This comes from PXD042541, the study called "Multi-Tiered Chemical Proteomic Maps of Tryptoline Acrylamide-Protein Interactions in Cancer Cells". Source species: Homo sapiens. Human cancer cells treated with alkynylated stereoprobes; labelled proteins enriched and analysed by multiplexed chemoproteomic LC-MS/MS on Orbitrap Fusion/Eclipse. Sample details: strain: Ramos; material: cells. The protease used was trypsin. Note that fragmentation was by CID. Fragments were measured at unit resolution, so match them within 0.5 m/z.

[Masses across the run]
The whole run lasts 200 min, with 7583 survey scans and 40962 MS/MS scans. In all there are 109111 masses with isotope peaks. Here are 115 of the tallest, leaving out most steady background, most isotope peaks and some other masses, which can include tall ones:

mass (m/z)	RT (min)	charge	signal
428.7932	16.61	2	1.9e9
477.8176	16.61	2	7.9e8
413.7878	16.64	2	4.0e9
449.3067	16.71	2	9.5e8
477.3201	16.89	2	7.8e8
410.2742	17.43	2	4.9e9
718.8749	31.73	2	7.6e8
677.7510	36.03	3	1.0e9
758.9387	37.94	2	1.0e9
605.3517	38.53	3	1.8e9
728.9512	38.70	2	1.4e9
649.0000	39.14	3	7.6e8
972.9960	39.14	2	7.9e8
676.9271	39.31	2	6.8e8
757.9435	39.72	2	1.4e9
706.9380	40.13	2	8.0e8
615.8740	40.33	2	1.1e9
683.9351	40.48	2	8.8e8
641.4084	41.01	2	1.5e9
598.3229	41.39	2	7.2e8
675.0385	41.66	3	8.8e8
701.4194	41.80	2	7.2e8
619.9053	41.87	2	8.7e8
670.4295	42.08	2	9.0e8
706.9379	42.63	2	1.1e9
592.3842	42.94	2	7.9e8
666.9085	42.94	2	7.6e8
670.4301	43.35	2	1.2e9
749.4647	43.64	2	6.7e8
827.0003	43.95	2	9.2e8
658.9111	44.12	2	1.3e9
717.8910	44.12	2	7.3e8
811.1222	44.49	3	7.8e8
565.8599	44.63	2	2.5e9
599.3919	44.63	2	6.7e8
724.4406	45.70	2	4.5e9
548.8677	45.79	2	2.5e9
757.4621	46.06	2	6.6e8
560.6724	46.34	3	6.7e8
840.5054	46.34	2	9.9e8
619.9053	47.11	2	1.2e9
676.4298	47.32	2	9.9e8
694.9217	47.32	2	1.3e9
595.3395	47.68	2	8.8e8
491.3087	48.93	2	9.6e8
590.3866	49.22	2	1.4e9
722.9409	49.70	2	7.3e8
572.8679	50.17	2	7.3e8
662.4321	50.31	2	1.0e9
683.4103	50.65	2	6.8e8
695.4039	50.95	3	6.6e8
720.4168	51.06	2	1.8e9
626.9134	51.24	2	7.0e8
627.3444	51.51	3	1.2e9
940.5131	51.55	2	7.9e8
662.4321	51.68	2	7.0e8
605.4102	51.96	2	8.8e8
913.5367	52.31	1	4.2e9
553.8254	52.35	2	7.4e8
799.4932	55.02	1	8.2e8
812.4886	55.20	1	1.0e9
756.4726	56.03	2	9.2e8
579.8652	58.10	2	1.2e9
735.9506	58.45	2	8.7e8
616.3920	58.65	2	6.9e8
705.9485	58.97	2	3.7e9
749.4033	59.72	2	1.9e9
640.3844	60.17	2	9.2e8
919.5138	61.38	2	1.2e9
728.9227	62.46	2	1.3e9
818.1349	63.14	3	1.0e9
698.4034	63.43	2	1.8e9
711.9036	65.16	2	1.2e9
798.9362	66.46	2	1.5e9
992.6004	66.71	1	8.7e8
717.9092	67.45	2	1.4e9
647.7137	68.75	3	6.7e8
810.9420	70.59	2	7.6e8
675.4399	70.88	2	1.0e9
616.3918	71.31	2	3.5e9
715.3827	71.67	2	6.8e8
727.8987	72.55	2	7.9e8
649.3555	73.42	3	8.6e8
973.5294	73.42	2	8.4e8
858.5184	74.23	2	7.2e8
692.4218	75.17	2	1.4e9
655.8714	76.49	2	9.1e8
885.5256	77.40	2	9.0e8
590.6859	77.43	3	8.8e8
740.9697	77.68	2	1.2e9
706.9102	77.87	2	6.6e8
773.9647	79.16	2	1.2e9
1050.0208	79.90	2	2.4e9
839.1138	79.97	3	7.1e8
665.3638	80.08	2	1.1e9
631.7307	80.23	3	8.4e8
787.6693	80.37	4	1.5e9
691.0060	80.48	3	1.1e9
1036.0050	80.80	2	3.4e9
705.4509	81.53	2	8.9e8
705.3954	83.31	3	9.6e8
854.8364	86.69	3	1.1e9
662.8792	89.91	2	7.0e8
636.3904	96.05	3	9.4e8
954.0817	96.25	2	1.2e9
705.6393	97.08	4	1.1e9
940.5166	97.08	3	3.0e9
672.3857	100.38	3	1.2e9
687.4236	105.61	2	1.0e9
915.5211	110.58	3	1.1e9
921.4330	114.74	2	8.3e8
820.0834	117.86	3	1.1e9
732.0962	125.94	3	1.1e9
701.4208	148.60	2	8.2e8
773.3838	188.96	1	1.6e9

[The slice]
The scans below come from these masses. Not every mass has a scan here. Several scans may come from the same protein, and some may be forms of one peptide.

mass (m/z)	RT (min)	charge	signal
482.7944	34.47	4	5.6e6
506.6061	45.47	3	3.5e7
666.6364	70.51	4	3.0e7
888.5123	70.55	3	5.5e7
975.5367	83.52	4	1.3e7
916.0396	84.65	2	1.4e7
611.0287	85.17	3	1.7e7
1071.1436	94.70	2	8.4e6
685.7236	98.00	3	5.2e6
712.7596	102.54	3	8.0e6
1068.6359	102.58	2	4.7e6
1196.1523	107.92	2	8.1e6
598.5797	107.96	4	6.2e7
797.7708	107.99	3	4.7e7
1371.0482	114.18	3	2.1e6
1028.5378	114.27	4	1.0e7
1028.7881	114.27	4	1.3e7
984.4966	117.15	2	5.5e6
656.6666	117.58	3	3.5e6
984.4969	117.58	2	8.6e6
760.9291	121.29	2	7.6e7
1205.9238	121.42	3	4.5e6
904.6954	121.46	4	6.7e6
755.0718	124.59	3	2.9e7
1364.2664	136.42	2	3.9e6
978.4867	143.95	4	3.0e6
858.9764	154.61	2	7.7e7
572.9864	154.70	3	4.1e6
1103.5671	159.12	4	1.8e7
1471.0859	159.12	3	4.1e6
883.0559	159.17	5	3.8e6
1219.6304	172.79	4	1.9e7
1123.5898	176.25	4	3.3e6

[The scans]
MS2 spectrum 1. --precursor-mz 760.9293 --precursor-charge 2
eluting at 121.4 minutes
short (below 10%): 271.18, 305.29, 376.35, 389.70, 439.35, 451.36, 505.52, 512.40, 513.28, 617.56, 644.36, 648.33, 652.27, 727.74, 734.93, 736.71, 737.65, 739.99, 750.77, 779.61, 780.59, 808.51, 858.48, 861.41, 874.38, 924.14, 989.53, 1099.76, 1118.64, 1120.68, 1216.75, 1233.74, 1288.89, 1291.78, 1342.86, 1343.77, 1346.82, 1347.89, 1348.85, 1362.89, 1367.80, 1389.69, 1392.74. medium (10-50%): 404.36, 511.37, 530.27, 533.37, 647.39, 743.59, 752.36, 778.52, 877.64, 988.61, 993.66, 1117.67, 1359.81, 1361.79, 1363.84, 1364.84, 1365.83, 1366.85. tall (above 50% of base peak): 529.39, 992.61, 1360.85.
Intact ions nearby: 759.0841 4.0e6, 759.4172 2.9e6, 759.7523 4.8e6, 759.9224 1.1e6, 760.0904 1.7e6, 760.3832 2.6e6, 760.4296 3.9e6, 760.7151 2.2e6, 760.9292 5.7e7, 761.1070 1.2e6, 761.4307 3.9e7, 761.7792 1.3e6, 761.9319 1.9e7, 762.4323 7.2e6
Plausible peptides:
1) [TMTpro]-VENMVDQLLR: secure
Fragment assignments: 529.39 (y4); 644.36 (y5); 743.59 (y6); 988.61 (y8); 1117.67 (y9); 404.36 (b1); 533.37 (b2); 647.39 (b3); 778.52 (b4); 877.64 (b5); 992.61 (b6); 1120.68 (b7); 1233.74 (b8); 1346.82 (b9); 271.18 (y2-17); 511.37 (y4-18); 1099.76 (y9-18); 1216.75 (b8-17); 376.35 (a1); 505.52 (a2); 530.27 (y4 13C); 648.33 (b3 13C); 779.61 (b4 13C); 989.53 (y8 13C); 993.66 (b6 13C); 1118.64 (y9 13C); 1347.89 (b9 13C)

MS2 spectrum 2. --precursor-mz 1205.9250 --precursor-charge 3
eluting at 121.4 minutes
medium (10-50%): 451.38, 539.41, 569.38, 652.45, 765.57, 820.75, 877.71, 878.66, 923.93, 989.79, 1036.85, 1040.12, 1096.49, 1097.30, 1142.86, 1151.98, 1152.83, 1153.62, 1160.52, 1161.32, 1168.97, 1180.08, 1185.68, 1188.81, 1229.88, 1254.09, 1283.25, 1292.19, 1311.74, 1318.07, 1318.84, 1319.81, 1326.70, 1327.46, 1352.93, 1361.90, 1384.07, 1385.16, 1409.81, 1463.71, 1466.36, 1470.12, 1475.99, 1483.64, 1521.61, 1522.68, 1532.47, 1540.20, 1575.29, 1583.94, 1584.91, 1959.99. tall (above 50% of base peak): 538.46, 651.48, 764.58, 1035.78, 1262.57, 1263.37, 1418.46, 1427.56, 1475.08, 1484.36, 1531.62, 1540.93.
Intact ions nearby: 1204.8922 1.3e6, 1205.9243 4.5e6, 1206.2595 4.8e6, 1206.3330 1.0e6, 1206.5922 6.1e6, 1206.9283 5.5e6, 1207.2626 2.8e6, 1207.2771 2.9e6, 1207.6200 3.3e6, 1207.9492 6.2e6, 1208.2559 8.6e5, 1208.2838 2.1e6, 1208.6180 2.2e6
Plausible peptides:
1) EAESC[Carbamidomethyl]DC[Carbamidomethyl]LQGFQLTHSLGGGTGSGMGTLLISK[TMTpro]: probable
Fragment assignments: 451.38 (y1); 538.46 (y2); 651.48 (y3); 764.58 (y4); 877.71 (y5); 1035.78 (y7); 1160.52 (y21^2); 1262.57 (y23^2); 1326.70 (y24^2); 1153.62 (b22^2); 1483.64 (b29^2); 1521.61 (b13-17); 820.75 (y15^2 or b14^2); 1096.49 (y20^2 or y29^3); 539.41 (y2 13C); 652.45 (y3 13C); 765.57 (y4 13C); 878.66 (y5 13C); 1036.85 (y7 13C)

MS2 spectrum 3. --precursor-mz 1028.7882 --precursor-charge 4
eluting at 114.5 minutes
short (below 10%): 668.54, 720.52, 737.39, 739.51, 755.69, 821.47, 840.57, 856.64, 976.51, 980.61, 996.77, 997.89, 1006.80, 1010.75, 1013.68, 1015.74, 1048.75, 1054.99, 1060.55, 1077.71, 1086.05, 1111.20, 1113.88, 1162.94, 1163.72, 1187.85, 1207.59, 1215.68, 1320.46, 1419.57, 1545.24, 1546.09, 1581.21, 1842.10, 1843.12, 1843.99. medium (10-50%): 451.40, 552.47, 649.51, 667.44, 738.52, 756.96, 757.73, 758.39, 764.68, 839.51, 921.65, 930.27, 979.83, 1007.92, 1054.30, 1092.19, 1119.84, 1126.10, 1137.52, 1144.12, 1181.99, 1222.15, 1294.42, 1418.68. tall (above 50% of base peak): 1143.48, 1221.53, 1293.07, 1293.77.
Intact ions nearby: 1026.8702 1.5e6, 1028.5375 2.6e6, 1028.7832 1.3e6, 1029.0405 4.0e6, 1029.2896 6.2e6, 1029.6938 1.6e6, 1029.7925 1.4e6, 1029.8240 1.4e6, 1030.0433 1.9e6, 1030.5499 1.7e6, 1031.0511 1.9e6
Plausible peptides:
1) [TMTpro]-QYPANQGQEVEYFVAGTHPYPPGPGVALTADTK[TMTpro] at M+1: uncertain
2) [TMTpro]-QYPAN[Deamidated]QGQEVEYFVAGTHPYPPGPGVALTADTK[TMTpro]: outside chance
3) [TMTpro]-QYPANQ[Deamidated]GQEVEYFVAGTHPYPPGPGVALTADTK[TMTpro]: outside chance
4) [TMTpro]-Q[Deamidated]YPANQGQEVEYFVAGTHPYPPGPGVALTADTK[TMTpro]: outside chance
Fragment assignments (top candidate): 451.40 (y1); 552.47 (y2); 667.44 (y3); 738.52 (y4); 839.51 (y5); 1013.68 (y17^2); 1077.71 (y19^2); 930.27 (b13^2); 1162.94 (b18^2); 1293.07 (b20^2); 1418.68 (b23^2); 649.51 (y3-18); 720.52 (y4-18); 821.47 (y5-18); 1163.72 (a8); 764.68 (y13^2 or b4); 668.54 (y3 13C); 739.51 (y4 13C); 840.57 (y5 13C)

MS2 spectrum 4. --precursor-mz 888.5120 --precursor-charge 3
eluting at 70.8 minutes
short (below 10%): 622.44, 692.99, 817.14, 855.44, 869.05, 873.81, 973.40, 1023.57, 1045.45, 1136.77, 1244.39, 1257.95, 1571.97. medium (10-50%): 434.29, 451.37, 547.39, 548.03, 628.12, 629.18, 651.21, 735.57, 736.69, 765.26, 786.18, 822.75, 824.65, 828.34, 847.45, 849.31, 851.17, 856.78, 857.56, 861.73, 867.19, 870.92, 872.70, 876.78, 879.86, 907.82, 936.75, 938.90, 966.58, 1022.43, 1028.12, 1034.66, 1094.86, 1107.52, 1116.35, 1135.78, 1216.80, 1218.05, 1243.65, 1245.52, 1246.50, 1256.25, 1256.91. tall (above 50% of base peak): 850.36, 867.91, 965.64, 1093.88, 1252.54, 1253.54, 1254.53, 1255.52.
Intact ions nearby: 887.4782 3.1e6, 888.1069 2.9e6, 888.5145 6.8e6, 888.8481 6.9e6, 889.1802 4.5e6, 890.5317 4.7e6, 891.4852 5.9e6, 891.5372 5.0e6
Plausible peptides:
1) [TMTpro]-ETSIDDGLGSQYPLK[TMTpro]K[TMTpro]: secure
Fragment assignments: 451.37 (y1); 1093.88 (y4); 547.39 (y4^2); 1256.91 (y5); 629.18 (y5^2); 692.99 (y6^2); 736.69 (y7^2); 765.26 (y8^2); 907.82 (y11^2); 434.29 (b1); 622.44 (b3); 735.57 (b4); 1022.43 (b7); 1135.78 (b8); 786.18 (b12^2); 1107.52 (b15^2); 850.36 (y10^2 or b5); 1023.57 (b7 13C); 1094.86 (y4 13C); 1136.77 (b8 13C); 1257.95 (y5 13C)

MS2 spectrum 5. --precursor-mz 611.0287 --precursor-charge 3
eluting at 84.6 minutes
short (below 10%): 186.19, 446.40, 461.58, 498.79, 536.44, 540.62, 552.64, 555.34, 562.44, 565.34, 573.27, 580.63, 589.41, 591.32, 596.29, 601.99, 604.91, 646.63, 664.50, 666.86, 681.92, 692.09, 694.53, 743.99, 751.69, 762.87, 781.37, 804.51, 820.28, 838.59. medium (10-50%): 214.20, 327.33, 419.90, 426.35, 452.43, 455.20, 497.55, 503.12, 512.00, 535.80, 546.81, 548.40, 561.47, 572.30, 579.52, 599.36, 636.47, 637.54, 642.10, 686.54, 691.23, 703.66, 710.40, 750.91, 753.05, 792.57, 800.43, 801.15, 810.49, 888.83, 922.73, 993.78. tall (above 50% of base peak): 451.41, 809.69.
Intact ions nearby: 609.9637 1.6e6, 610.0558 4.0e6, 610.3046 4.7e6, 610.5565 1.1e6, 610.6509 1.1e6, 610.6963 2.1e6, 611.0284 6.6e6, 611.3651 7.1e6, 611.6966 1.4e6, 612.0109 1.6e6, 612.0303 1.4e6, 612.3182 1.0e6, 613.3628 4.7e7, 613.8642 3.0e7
Plausible peptides:
1) NVIVNGLVLASDGQK[TMTpro]: secure
Fragment assignments: 451.41 (y1); 579.52 (y2); 636.47 (y3); 838.59 (y5); 419.90 (y5^2); 512.00 (y7^2); 646.63 (y10^2); 703.66 (y11^2); 753.05 (y12^2); 214.20 (b2); 327.33 (b3); 426.35 (b4); 922.73 (b9); 993.78 (b10); 497.55 (b10^2); 691.23 (b14^2); 552.64 (y8-18^2); 694.53 (y11-18^2); 589.41 (b12-18^2); 186.19 (a2); 561.47 (y8^2 or y2-18); 809.69 (y13^2 or b8); 452.43 (y1 13C); 580.63 (y2 13C)

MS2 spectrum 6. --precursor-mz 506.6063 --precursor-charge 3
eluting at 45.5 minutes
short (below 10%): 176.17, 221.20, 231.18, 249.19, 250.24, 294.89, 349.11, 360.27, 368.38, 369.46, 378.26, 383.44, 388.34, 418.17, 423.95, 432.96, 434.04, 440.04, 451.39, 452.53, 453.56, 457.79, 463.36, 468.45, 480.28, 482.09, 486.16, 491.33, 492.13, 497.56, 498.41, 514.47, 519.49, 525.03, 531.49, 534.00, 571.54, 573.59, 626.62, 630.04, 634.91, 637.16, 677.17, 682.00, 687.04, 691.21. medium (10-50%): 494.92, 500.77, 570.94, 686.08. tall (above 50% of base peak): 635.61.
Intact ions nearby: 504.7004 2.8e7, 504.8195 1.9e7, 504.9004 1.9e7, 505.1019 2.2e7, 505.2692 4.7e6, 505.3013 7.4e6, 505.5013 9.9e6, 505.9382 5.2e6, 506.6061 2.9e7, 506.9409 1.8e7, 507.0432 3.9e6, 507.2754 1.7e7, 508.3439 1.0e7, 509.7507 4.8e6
Plausible peptides:
1) FTEIYEFHK[TMTpro]: secure
Fragment assignments: 451.39 (y1); 368.38 (y3^2); 432.96 (y4^2); 514.47 (y5^2); 570.94 (y6^2); 635.61 (y7^2); 686.08 (y8^2); 249.19 (b2); 378.26 (b3); 491.33 (b4); 231.18 (b2-18); 360.27 (b3-18); 221.20 (a2); 500.77 (p-18^3); 452.53 (y1 13C); 492.13 (b4 13C)

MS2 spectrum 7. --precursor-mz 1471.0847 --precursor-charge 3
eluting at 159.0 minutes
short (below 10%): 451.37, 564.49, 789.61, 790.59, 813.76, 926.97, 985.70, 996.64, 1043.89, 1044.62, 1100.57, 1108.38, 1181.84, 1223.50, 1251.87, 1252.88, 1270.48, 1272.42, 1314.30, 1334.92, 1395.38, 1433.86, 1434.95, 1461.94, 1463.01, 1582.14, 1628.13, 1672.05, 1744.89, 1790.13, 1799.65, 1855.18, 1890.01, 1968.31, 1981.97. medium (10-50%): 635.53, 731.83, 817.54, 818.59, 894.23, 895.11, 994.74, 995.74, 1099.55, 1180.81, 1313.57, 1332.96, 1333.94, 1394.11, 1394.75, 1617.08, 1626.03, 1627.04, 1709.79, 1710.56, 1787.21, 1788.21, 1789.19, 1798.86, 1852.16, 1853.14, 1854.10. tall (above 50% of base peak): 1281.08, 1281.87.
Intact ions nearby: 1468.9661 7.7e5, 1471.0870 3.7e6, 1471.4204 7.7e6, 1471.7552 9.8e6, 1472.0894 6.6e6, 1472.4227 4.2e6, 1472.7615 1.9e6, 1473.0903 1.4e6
Plausible peptides:
1) [TMTpro]-RGWIPASFLEPLDSPDETEDPEPNYAGEPYVAIK[TMTpro]: secure
Fragment assignments: 451.37 (y1); 564.49 (y2); 635.53 (y3); 994.74 (y6); 1180.81 (y8); 1251.87 (y9); 1626.03 (y12); 813.76 (y12^2); 1852.16 (y14); 1313.57 (y21^2); 817.54 (b4); 985.70 (b6); 1332.96 (b9); 1461.94 (b10); 731.83 (b10^2); 1672.05 (b12); 1787.21 (b13); 894.23 (b13^2); 1043.89 (b16^2); 1108.38 (b17^2); 1223.50 (b19^2); 1281.08 (b20^2); 1394.11 (b22^2); 1709.79 (b28^2); 789.61 (a4); 818.59 (b4 13C); 995.74 (y6 13C); 1181.84 (y8 13C); 1252.88 (y9 13C); 1463.01 (b10 13C); 1627.04 (y12 13C); 1853.14 (y14 13C)

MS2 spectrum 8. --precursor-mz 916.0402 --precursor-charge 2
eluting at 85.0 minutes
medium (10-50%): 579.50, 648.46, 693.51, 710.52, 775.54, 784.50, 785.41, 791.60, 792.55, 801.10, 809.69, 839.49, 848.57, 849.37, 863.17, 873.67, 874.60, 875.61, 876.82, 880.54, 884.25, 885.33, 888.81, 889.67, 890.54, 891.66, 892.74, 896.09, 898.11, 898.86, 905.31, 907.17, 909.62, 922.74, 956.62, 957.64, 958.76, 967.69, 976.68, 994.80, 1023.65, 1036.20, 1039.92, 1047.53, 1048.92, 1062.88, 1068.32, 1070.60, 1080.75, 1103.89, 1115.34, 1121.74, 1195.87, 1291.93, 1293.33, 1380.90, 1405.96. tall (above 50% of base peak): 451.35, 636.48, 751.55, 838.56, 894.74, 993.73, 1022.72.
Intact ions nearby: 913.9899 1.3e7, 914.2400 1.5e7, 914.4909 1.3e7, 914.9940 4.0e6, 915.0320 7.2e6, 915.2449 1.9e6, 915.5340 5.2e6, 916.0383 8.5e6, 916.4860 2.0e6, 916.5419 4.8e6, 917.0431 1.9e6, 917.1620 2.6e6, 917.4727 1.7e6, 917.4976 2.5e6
The same neutral mass as scan 5, in a different charge state and at about the same time. Recurring here: scan 5's b9, b10, y1, y2, y3 and y5.
Plausible peptides:
1) NVIVNGLVLASDGQK[TMTpro]: secure
Fragment assignments: 451.35 (y1); 579.50 (y2); 636.48 (y3); 751.55 (y4); 838.56 (y5); 909.62 (y6); 1022.72 (y7); 1121.74 (y8); 1291.93 (y10); 1405.96 (y11); 710.52 (b7); 922.74 (b9); 993.73 (b10); 1080.75 (b11); 1195.87 (b12); 1380.90 (b14); 693.51 (b7-17); 791.60 (b8-18); 792.55 (b8-17); 976.68 (b10-17); 809.69 (b8 or y13^2); 907.17 (p-18^2); 839.49 (y5 13C); 994.80 (b10 13C); 1023.65 (y7 13C)

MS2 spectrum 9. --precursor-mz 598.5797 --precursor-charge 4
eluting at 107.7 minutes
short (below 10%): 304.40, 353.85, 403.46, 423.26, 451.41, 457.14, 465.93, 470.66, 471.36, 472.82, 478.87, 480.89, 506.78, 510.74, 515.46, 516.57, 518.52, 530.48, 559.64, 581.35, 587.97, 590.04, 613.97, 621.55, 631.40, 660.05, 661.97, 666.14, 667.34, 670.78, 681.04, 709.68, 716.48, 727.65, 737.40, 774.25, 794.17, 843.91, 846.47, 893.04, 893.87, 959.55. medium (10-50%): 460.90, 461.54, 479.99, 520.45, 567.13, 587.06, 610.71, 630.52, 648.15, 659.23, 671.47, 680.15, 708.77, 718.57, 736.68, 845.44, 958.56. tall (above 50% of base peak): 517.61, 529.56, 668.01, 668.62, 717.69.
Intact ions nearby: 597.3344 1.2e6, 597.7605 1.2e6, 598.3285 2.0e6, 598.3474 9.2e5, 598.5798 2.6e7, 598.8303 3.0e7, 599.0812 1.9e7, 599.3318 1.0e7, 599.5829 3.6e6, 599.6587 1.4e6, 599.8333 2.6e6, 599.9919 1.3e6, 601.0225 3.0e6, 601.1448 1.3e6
Plausible peptides:
1) GHYTEGAELVDSVLDVVRK[TMTpro]: secure
Fragment assignments: 451.41 (y1); 460.90 (y5^2); 517.61 (y6^2); 567.13 (y7^2); 610.71 (y8^2); 668.01 (y9^2); 717.69 (y10^2); 478.87 (y10^3); 774.25 (y11^2); 516.57 (y11^3); 716.48 (b7); 845.44 (b8); 479.99 (b9^2); 529.56 (b10^2); 587.06 (b11^2); 630.52 (b12^2); 680.15 (b13^2); 736.68 (b14^2); 893.04 (b17^2); 520.45 (b10-18^2); 846.47 (b8 13C)

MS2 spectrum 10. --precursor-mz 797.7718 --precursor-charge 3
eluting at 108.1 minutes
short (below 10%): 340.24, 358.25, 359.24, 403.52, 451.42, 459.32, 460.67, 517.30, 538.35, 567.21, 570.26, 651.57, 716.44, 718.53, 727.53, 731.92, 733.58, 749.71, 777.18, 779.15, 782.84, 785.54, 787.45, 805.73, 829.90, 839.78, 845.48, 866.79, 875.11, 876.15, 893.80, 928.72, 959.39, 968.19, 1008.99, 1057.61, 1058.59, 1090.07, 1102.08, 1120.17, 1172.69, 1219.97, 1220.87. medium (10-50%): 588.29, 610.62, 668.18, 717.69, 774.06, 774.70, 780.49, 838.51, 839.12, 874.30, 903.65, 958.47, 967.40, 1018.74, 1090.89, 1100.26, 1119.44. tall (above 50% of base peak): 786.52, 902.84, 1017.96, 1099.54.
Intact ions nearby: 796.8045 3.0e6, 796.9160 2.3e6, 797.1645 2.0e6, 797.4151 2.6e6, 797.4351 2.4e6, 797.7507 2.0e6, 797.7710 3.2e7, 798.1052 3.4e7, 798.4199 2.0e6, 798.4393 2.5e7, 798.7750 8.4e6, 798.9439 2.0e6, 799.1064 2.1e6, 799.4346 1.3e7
Same neutral mass as scan 9, at another charge and at about the same time. Shared peaks include scan 9's b7, b8, y1, y8^2, y9^2, y10^2 and y11^2.
Plausible peptides:
1) GHYTEGAELVDSVLDVVRK[TMTpro]: secure
Fragment assignments: 451.42 (y1); 805.73 (y4); 1219.97 (y8); 610.62 (y8^2); 668.18 (y9^2); 717.69 (y10^2); 774.06 (y11^2); 838.51 (y12^2); 874.30 (y13^2); 902.84 (y14^2); 967.40 (y15^2); 1017.96 (y16^2); 1099.54 (y17^2); 358.25 (b3); 459.32 (b4); 588.29 (b5); 716.44 (b7); 845.48 (b8); 958.47 (b9); 1057.61 (b10); 1172.69 (b11); 340.24 (b3-18); 570.26 (b5-18); 359.24 (b3 13C); 959.39 (b9 13C); 1058.59 (b10 13C); 1220.87 (y8 13C)

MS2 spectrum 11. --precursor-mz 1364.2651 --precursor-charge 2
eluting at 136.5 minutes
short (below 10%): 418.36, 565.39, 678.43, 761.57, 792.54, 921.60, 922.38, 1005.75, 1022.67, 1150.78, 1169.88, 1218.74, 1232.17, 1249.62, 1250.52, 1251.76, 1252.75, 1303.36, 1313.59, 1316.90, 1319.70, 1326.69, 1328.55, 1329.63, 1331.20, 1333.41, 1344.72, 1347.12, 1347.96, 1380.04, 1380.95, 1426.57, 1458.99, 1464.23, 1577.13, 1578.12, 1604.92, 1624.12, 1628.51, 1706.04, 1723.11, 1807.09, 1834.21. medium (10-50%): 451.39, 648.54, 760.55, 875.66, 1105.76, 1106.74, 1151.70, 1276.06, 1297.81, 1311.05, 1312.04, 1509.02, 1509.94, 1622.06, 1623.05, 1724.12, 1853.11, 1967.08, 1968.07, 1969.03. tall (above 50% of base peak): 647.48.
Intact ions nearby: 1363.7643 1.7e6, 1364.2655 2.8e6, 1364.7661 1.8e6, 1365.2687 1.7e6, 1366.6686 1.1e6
Plausible peptides:
1) [TMTpro]-LFLNETQTQEITEDIPVK[TMTpro] at M+1: favoured
2) [TMTpro]-LFLNETQ[Deamidated]TQEITEDIPVK[TMTpro]: outside chance
3) [TMTpro]-LFLNETQTQ[Deamidated]EITEDIPVK[TMTpro]: outside chance
Fragment assignments (top candidate): 451.39 (y1); 647.48 (y3); 760.55 (y4); 875.66 (y5); 1105.76 (y7); 1218.74 (y8); 1347.96 (y9); 418.36 (b1); 565.39 (b2); 678.43 (b3); 792.54 (b4); 921.60 (b5); 1022.67 (b6); 1150.78 (b7); 1251.76 (b8); 1509.02 (b10); 1622.06 (b11); 1723.11 (b12); 1967.08 (b14); 1458.99 (y10-17); 1005.75 (b6-17); 1604.92 (b11-17); 1706.04 (b12-17); 648.54 (y3 13C); 761.57 (y4 13C); 1106.74 (y7 13C); 1252.75 (b8 13C); 1509.94 (b10 13C)

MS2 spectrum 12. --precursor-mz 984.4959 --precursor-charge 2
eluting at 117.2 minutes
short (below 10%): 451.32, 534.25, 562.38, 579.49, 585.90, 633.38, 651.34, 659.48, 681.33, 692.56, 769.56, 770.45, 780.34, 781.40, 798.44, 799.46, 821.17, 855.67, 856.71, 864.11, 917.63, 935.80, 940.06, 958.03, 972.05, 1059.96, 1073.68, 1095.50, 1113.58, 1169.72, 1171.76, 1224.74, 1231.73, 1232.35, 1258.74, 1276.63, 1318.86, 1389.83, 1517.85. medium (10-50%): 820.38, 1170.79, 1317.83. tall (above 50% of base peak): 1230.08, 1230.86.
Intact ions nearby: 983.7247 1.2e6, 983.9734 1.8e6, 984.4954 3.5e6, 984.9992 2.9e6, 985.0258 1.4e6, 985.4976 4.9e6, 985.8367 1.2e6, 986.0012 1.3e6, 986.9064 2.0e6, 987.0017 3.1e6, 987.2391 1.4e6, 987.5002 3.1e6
Plausible peptides:
1) DDVTGYFPSMYLQK[TMTpro]: secure
Fragment assignments: 451.32 (y1); 579.49 (y2); 692.56 (y3); 855.67 (y4); 1073.68 (y6); 1170.79 (y7); 1317.83 (y8); 659.48 (y8^2); 769.56 (y10^2); 820.38 (y11^2); 651.34 (b6); 798.44 (b7); 1113.58 (b10); 1276.63 (b11); 633.38 (b6-18); 780.34 (b7-18); 781.40 (b7-18 13C); 799.46 (b7 13C); 856.71 (y4 13C); 1171.76 (y7 13C); 1318.86 (y8 13C)

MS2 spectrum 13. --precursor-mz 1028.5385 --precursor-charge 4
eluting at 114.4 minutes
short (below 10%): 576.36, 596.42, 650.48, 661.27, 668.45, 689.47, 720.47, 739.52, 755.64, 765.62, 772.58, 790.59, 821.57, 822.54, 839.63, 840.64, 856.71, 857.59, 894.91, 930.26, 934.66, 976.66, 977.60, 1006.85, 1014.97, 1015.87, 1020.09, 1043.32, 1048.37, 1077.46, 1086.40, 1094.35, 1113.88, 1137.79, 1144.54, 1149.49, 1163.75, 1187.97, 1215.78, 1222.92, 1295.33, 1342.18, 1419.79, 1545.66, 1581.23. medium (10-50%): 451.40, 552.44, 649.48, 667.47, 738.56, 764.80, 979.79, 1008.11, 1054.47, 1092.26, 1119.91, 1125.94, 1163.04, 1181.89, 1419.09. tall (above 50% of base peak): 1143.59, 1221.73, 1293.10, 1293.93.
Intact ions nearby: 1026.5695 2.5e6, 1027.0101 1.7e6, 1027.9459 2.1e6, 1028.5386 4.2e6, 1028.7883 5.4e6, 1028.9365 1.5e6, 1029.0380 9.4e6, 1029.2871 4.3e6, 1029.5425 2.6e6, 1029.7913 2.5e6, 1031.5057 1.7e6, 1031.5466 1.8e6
Plausible peptides:
1) [TMTpro]-QYPANQGQEVEYFVAGTHPYPPGPGVALTADTK[TMTpro]: probable
Fragment assignments: 451.40 (y1); 552.44 (y2); 667.47 (y3); 738.56 (y4); 839.63 (y5); 764.80 (y13^2); 596.42 (b2); 1419.79 (b10); 856.71 (b12^2); 930.26 (b13^2); 979.79 (b14^2); 1094.35 (b17^2); 1163.04 (b18^2); 1293.10 (b20^2); 649.48 (y3-18); 720.47 (y4-18); 821.57 (y5-18); 934.66 (y6-18); 668.45 (y3 13C); 739.52 (y4 13C); 840.64 (y5 13C)

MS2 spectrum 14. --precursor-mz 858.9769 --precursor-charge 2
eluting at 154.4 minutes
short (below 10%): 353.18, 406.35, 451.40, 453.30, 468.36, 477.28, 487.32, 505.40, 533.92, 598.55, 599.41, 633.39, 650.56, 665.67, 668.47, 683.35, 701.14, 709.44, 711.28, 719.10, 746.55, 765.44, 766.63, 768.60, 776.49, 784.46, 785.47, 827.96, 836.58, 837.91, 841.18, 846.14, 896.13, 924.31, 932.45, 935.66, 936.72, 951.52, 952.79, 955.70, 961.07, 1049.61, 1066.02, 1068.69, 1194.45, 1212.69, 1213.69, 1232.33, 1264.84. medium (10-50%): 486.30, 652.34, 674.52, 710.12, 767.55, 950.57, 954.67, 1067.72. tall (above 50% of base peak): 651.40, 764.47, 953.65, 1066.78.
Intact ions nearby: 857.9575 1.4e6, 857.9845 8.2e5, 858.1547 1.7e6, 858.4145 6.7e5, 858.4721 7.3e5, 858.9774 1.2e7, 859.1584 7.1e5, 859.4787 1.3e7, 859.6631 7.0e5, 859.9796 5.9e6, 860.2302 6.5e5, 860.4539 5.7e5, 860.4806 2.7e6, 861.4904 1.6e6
Plausible peptides:
1) [TMTpro]-TVYVSVLPTTADF: secure
Fragment assignments: 453.30 (y4); 651.40 (y6); 764.47 (y7); 950.57 (y9); 1049.61 (y10); 1212.69 (y11); 505.40 (b2); 668.47 (b3); 767.55 (b4); 953.65 (b6); 1066.78 (b7); 1264.84 (b9); 633.39 (y6-18); 836.58 (b5-18); 935.66 (b6-18); 652.34 (y6 13C); 765.44 (y7 13C); 768.60 (b4 13C); 936.72 (b6-18 13C); 951.52 (y9 13C); 954.67 (b6 13C); 1067.72 (b7 13C); 1213.69 (y11 13C)

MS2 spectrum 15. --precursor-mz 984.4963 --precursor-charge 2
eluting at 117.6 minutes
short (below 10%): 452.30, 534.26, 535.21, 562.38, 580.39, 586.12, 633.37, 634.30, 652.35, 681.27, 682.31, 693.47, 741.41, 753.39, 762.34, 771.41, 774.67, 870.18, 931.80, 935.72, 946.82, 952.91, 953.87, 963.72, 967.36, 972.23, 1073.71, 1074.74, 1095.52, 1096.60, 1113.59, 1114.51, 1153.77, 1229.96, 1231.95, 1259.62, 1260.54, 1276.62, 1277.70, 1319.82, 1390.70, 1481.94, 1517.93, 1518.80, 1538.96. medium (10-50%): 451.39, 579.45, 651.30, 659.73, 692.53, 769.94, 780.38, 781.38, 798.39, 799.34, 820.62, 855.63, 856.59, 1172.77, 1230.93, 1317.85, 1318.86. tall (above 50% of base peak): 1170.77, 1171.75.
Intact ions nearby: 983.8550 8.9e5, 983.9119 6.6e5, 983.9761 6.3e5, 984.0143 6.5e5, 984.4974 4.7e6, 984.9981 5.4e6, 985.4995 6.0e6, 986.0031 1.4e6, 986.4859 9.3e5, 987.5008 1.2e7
The same precursor as scan 12 and at about the same time. Shared peaks include scan 12's y1, y2, y3, y4, y6, y7, y8 and y8^2.
Plausible peptides:
1) DDVTGYFPSMYLQK[TMTpro]: secure
Fragment assignments: 451.39 (y1); 579.45 (y2); 692.53 (y3); 855.63 (y4); 1073.71 (y6); 1170.77 (y7); 586.12 (y7^2); 1317.85 (y8); 659.73 (y8^2); 651.30 (b6); 798.39 (b7); 1113.59 (b10); 1276.62 (b11); 562.38 (y2-17); 1153.77 (y7-17); 633.37 (b6-18); 780.38 (b7-18); 1095.52 (b10-18); 452.30 (y1 13C); 580.39 (y2 13C); 652.35 (b6 13C); 693.47 (y3 13C); 856.59 (y4 13C); 1074.74 (y6 13C)

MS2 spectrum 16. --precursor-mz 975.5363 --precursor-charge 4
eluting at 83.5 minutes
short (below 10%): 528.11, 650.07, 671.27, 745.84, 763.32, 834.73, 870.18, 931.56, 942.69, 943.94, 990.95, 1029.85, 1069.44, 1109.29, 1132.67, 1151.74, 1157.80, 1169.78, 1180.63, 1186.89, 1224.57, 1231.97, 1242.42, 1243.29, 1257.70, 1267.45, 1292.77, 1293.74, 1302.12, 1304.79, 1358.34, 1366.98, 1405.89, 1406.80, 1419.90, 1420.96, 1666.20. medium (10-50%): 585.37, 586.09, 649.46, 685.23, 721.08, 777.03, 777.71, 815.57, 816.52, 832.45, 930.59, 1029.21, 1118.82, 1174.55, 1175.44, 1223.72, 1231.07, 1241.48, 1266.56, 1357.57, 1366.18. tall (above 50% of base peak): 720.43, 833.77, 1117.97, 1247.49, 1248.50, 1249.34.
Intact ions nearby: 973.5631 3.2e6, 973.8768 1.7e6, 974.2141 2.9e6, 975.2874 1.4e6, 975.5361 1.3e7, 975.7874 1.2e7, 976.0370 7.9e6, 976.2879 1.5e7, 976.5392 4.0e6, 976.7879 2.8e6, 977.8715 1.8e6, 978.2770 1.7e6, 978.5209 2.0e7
Plausible peptides:
1) [TMTpro]-K[TMTpro]TSEDQAAILPGK[TMTpro]LELC[Carbamidomethyl]SDDQGSLSPAR: secure
Fragment assignments: 930.59 (y9); 1132.67 (y11); 1405.89 (y13); 1069.44 (y17^2); 1117.97 (y18^2); 1231.07 (y20^2); 1266.56 (y21^2); 1302.12 (y22^2); 1366.18 (y23^2); 528.11 (b4^2); 1169.78 (b5); 585.37 (b5^2); 649.46 (b6^2); 685.23 (b7^2); 720.43 (b8^2); 777.03 (b9^2); 1666.20 (b10); 833.77 (b10^2); 1247.49 (b15^2); 832.45 (b15^3); 1029.21 (b20^3); 1151.74 (b5-18); 815.57 (y8 or y15-18^2); 1174.55 (y19^2 or b14-18^2); 1292.77 (y12 or y22-18^2); 931.56 (y9 13C); 1406.80 (y13 13C)

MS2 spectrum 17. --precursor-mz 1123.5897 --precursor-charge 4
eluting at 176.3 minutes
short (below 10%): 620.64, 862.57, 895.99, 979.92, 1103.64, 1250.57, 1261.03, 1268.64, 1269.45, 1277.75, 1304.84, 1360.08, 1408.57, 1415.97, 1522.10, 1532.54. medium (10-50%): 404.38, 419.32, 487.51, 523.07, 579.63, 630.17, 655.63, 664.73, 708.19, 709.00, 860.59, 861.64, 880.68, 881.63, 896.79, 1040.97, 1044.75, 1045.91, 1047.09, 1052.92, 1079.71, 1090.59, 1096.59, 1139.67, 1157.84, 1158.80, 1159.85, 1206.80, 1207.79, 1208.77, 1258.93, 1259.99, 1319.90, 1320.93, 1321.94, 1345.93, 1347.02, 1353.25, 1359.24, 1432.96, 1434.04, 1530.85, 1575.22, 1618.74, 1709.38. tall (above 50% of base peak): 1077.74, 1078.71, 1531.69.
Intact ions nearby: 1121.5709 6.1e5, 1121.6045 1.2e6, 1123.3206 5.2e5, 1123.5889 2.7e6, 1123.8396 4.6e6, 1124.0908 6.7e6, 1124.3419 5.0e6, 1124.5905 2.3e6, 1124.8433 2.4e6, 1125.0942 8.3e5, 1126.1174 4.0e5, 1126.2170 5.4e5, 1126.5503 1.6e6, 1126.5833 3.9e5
Plausible peptides:
1) [TMTpro]-VPTEELALTSSPNFSQDDLGEPVLQTVLEPGDLLYFPR: probable
Fragment assignments: 419.32 (y3); 1077.74 (y9); 1206.80 (y10); 1319.90 (y11); 404.38 (b1); 860.59 (b5); 1044.75 (b7); 523.07 (b7^2); 1157.84 (b8); 579.63 (b8^2); 1258.93 (b9); 630.17 (b9^2); 1345.93 (b10); 1432.96 (b11); 1158.80 (b8 13C); 1207.79 (y10 13C); 1320.93 (y11 13C)

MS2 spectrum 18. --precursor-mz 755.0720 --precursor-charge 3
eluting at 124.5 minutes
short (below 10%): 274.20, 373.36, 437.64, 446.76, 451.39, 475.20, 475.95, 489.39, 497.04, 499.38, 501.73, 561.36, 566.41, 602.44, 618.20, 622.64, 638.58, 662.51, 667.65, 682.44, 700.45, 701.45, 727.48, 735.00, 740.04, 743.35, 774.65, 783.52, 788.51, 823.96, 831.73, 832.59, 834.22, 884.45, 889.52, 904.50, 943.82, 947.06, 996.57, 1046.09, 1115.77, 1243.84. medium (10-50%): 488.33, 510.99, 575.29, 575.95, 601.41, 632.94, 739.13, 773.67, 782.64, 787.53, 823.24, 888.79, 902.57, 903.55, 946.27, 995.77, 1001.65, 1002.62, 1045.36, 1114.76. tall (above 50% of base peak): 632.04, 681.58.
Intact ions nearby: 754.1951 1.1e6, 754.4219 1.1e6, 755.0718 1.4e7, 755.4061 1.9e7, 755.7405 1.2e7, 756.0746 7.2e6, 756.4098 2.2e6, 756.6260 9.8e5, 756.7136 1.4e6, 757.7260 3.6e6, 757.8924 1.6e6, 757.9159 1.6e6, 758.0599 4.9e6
Plausible peptides:
1) [TMTpro]-GHYTEGAELVDSVLDVVR: secure
Fragment assignments: 274.20 (y2); 373.36 (y3); 488.33 (y4); 601.41 (y5); 700.45 (y6); 787.53 (y7); 902.57 (y8); 1001.65 (y9); 1114.76 (y10); 1243.84 (y11); 499.38 (b2); 662.51 (b3); 446.76 (b5^2); 475.20 (b6^2); 510.99 (b7^2); 575.29 (b8^2); 632.04 (b9^2); 681.58 (b10^2); 739.13 (b11^2); 782.64 (b12^2); 888.79 (b14^2); 946.27 (b15^2); 995.77 (b16^2); 1045.36 (b17^2); 884.45 (y8-18); 773.67 (b12-18^2); 823.24 (b13-18^2); 489.39 (y4 13C); 602.44 (y5 13C); 701.45 (y6 13C); 788.51 (y7 13C); 903.55 (y8 13C); 1002.62 (y9 13C); 1115.77 (y10 13C)

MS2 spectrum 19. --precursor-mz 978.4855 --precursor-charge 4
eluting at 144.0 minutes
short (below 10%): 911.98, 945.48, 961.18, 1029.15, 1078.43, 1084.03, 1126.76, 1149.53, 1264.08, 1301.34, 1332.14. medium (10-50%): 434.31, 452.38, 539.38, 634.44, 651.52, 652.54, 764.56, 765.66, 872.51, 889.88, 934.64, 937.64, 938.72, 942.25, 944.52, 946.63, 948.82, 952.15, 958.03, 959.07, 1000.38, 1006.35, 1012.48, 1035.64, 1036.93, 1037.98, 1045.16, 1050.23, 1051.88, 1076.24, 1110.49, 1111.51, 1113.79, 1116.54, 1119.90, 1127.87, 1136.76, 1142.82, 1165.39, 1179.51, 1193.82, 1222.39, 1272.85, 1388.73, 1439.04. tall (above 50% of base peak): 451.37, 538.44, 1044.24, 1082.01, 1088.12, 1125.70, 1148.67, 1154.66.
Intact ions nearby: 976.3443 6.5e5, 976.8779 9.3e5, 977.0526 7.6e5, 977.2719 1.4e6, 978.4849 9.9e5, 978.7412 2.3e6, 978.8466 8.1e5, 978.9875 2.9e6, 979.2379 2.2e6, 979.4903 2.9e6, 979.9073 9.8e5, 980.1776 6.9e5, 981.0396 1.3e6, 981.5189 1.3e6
Against scan 2, this peptide measures about 295.16 Da heavier. Recurring here: scan 2's y1, y2, y3, y4 and y7. Moved by the same mass, divided by the ion's charge: scan 2's b22^2 to 1301.34.
Plausible peptides:
1) [TMTpro]-EAESC[Trioxidation]DC[Carbamidomethyl]LQGFQLTHSLGGGTGSGMGTLLISK[TMTpro]: uncertain
Fragment assignments: 451.37 (y1); 538.44 (y2); 651.52 (y3); 764.56 (y4); 1035.64 (y7); 434.31 (b1); 872.51 (b5); 1388.73 (b9); 1136.76 (b17^2); 1165.39 (b18^2); 1193.82 (b19^2); 1222.39 (b20^2); 1272.85 (b21^2); 1301.34 (b22^2); 634.44 (b3 or y3-17); 452.38 (y1 13C); 539.38 (y2 13C); 652.54 (y3 13C); 765.66 (y4 13C)

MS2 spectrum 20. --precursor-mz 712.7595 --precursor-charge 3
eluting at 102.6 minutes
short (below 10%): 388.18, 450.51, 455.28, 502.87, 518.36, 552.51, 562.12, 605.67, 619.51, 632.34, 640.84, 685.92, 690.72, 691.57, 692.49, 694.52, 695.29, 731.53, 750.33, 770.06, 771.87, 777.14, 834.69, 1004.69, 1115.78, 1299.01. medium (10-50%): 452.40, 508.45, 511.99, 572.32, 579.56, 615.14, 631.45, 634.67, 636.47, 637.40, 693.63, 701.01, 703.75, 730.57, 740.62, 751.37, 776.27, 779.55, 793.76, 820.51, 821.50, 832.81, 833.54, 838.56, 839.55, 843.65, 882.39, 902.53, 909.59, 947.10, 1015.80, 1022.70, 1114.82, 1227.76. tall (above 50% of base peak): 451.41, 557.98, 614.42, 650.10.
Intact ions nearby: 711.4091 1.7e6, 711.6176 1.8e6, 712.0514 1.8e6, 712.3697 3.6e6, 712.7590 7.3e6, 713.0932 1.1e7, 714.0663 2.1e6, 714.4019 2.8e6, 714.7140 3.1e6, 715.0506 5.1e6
Against scan 8, the neutral mass is about 305.19 Da heavier. The peaks in common include that scan's y1, y2, y3, y5, y6 and y7. Moved by the same mass: that scan's b7 to 1015.80, b9 to 1227.76, b10 to 1299.01.
Plausible peptides:
1) [TMTpro]-NVIVN[Deamidated]GLVLASDGQK[TMTpro]: probable
Fragment assignments: 451.41 (y1); 579.56 (y2); 636.47 (y3); 838.56 (y5); 909.59 (y6); 455.28 (y6^2); 1022.70 (y7); 511.99 (y7^2); 518.36 (b2); 631.45 (b3); 730.57 (b4); 902.53 (b6); 1015.80 (b7); 508.45 (b7^2); 1114.82 (b8); 557.98 (b8^2); 1227.76 (b9); 1299.01 (b10); 650.10 (b10^2); 693.63 (b11^2); 779.55 (b13^2); 843.65 (b14^2); 619.51 (y3-17); 820.51 (y5-18); 1004.69 (y7-18); 502.87 (y7-18^2); 552.51 (y8-18^2); 605.67 (b9-18^2); 614.42 (b9^2 or b3-17); 751.37 (y4 or b12^2); 452.40 (y1 13C); 632.34 (b3 13C); 637.40 (y3 13C); 731.53 (b4 13C); 839.55 (y5 13C); 1115.78 (b8 13C)

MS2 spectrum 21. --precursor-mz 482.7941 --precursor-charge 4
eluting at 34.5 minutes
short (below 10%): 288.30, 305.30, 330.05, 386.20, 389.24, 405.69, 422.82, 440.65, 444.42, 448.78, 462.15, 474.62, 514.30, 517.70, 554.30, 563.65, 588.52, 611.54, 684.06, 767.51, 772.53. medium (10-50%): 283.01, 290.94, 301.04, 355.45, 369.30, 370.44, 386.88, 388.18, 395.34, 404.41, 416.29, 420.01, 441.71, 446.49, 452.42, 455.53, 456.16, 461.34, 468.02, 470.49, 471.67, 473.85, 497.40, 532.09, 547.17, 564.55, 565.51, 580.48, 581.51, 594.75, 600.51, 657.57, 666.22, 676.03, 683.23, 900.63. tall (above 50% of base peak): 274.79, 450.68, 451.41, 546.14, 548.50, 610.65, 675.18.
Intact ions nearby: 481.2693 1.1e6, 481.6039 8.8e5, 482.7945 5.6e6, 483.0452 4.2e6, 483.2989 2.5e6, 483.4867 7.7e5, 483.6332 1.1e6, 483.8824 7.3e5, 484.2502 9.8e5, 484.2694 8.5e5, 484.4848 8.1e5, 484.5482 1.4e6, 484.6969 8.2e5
Plausible peptides:
1) FK[TMTpro]EEGVRDVLK[TMTpro]: secure
Fragment assignments: 451.41 (y1); 564.55 (y2); 468.02 (y5^2); 517.70 (y6^2); 546.14 (y7^2); 610.65 (y8^2); 675.18 (y9^2); 580.48 (b2); 290.94 (b2^2); 355.45 (b3^2); 420.01 (b4^2); 683.23 (b9^2); 452.42 (y1 13C); 581.51 (b2 13C)

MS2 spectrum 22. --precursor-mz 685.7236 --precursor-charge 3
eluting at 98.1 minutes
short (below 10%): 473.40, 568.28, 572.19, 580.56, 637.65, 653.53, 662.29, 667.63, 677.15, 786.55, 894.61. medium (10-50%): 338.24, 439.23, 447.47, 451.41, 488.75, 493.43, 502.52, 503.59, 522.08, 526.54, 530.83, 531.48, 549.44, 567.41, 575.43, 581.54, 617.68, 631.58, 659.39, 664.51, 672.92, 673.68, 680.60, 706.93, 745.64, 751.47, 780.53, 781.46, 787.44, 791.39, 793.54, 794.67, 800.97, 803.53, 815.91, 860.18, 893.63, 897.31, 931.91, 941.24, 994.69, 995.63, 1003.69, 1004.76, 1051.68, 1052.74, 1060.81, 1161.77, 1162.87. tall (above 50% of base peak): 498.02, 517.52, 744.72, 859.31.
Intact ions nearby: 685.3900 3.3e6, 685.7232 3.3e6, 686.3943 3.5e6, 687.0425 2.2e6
Plausible peptides:
1) [TMTpro]-STATDITGPIILQTYR at M+1: secure
Fragment assignments: 338.24 (y2); 439.23 (y3); 567.41 (y4); 680.60 (y5); 793.54 (y6); 1003.69 (y8); 502.52 (y8^2); 1060.81 (y9); 530.83 (y9^2); 1161.77 (y10); 581.54 (y10^2); 493.43 (b2); 780.53 (b5); 893.63 (b6); 447.47 (b6^2); 994.69 (b7); 498.02 (b7^2); 1051.68 (b8); 526.54 (b8^2); 631.58 (b10^2); 744.72 (b12^2); 859.31 (b14^2); 517.52 (b8-18^2); 568.28 (y4 13C); 794.67 (y6 13C); 894.61 (b6 13C); 995.63 (b7 13C); 1004.76 (y8 13C); 1052.74 (b8 13C); 1162.87 (y10 13C)

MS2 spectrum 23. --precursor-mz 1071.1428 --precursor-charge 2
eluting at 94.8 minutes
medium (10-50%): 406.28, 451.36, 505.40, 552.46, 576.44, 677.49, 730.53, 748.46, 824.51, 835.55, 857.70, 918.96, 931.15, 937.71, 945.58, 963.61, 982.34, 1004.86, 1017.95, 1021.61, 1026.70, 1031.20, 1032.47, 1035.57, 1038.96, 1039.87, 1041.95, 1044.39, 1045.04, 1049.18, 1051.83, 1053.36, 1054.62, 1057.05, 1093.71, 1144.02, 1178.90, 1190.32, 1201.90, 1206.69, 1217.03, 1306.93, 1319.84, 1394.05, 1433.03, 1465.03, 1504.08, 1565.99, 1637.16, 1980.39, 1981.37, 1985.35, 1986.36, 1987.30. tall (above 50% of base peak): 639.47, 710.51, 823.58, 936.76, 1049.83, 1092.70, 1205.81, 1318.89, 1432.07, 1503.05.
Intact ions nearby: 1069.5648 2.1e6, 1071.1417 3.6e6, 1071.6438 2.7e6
Plausible peptides:
1) [TMTpro]-TVATASQEIIIASTK[TMTpro]: secure
Fragment assignments: 451.36 (y1); 552.46 (y2); 639.47 (y3); 710.51 (y4); 823.58 (y5); 936.76 (y6); 1049.83 (y7); 1178.90 (y8); 1306.93 (y9); 1394.05 (y10); 1465.03 (y11); 1565.99 (y12); 1637.16 (y13); 406.28 (b1); 505.40 (b2); 576.44 (b3); 677.49 (b4); 748.46 (b5); 835.55 (b6); 963.61 (b7); 1092.70 (b8); 1205.81 (b9); 1318.89 (b10); 1432.07 (b11); 1503.05 (b12); 730.53 (b5-18); 945.58 (b7-18); 824.51 (y5 13C); 937.71 (y6 13C); 1093.71 (b8 13C); 1206.69 (b9 13C); 1319.84 (b10 13C); 1433.03 (b11 13C); 1504.08 (b12 13C)

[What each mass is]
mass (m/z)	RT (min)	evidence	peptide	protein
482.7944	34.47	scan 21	FK[TMTpro]EEGVRDVLK[TMTpro]	IARS1
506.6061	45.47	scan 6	FTEIYEFHK[TMTpro]	NCF1B (or a close relative)
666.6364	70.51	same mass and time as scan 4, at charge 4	[TMTpro]-ETSIDDGLGSQYPLK[TMTpro]K[TMTpro]	NFATC3
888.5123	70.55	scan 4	[TMTpro]-ETSIDDGLGSQYPLK[TMTpro]K[TMTpro]	NFATC3
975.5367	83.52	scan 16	[TMTpro]-K[TMTpro]TSEDQAAILPGK[TMTpro]LELC[Carbamidomethyl]SDDQGSLSPAR	NFATC3
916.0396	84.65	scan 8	NVIVNGLVLASDGQK[TMTpro]	IARS1
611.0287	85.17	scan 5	NVIVNGLVLASDGQK[TMTpro]	IARS1
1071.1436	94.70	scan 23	[TMTpro]-TVATASQEIIIASTK[TMTpro]	NFATC3
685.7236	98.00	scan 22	[TMTpro]-STATDITGPIILQTYR at M+1	NCF1B (or a close relative)
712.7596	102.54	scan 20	[TMTpro]-NVIVN[Deamidated]GLVLASDGQK[TMTpro]	IARS1
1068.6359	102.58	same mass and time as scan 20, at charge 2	[TMTpro]-NVIVN[Deamidated]GLVLASDGQK[TMTpro]	IARS1
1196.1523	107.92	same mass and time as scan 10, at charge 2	GHYTEGAELVDSVLDVVRK[TMTpro]	TUBB (or a close relative)
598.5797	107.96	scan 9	GHYTEGAELVDSVLDVVRK[TMTpro]	TUBB (or a close relative)
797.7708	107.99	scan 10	GHYTEGAELVDSVLDVVRK[TMTpro]	TUBB (or a close relative)
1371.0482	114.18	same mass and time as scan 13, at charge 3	[TMTpro]-QYPANQGQEVEYFVAGTHPYPPGPGVALTADTK[TMTpro]	PLRG1
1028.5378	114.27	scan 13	[TMTpro]-QYPANQGQEVEYFVAGTHPYPPGPGVALTADTK[TMTpro]	PLRG1
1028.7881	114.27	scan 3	[TMTpro]-QYPANQGQEVEYFVAGTHPYPPGPGVALTADTK[TMTpro] at M+1 (only a guess)	PLRG1, if the peptide is right
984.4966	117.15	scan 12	DDVTGYFPSMYLQK[TMTpro]	NCF1B (or a close relative)
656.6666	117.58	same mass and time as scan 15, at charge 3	DDVTGYFPSMYLQK[TMTpro]	NCF1B (or a close relative)
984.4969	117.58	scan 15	DDVTGYFPSMYLQK[TMTpro]	NCF1B (or a close relative)
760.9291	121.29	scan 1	[TMTpro]-VENMVDQLLR	IARS1
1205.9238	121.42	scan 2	EAESC[Carbamidomethyl]DC[Carbamidomethyl]LQGFQLTHSLGGGTGSGMGTLLISK[TMTpro]	TUBB (or a close relative)
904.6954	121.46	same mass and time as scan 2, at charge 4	EAESC[Carbamidomethyl]DC[Carbamidomethyl]LQGFQLTHSLGGGTGSGMGTLLISK[TMTpro]	TUBB (or a close relative)
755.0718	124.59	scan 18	[TMTpro]-GHYTEGAELVDSVLDVVR	TUBB (or a close relative)
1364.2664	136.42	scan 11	[TMTpro]-LFLNETQTQEITEDIPVK[TMTpro] at M+1 (uncertain)	IARS1
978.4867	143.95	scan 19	[TMTpro]-EAESC[Trioxidation]DC[Carbamidomethyl]LQGFQLTHSLGGGTGSGMGTLLISK[TMTpro] (uncertain)	TUBB (or a close relative), if the peptide is right
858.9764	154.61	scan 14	[TMTpro]-TVYVSVLPTTADF	IARS1
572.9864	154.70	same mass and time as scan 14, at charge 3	[TMTpro]-TVYVSVLPTTADF	IARS1
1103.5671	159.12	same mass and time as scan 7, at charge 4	[TMTpro]-RGWIPASFLEPLDSPDETEDPEPNYAGEPYVAIK[TMTpro]	NCF1B (or a close relative)
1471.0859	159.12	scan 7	[TMTpro]-RGWIPASFLEPLDSPDETEDPEPNYAGEPYVAIK[TMTpro]	NCF1B (or a close relative)
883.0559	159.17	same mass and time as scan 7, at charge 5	[TMTpro]-RGWIPASFLEPLDSPDETEDPEPNYAGEPYVAIK[TMTpro]	NCF1B (or a close relative)
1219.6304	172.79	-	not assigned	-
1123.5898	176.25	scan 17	[TMTpro]-VPTEELALTSSPNFSQDDLGEPVLQTVLEPGDLLYFPR	RIOX1

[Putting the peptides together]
- Scans 1, 5, 8, 11, 14, 20 and 21: 5 peptides of Isoleucine--tRNA ligase, cytoplasmic (IARS1, P41252). These scans cover residues 419-428, 586-600, 640-650, 1227-1244 and 1250-1262 of its 1262 residues.
- Scans 2, 9, 10 and 18: 3 peptides of Tubulin beta chain (TUBB, P07437). These scans cover residues 104-154 of its 444 residues. Each could also come from a close relative. Scan 19 may belong here too.
- Scans 4, 16 and 23: 3 peptides of Nuclear factor of activated T-cells, cytoplasmic 3 (NFATC3, Q12968). These scans cover residues 342-385 and 505-519 of its 1075 residues.
- Scans 6, 7, 12, 15 and 22: 4 peptides of Putative neutrophil cytosol factor 1B (NCF1B, A6NI72). These scans cover residues 45-53, 148-163, 203-236 and 270-283 of its 391 residues. Each could also come from a close relative.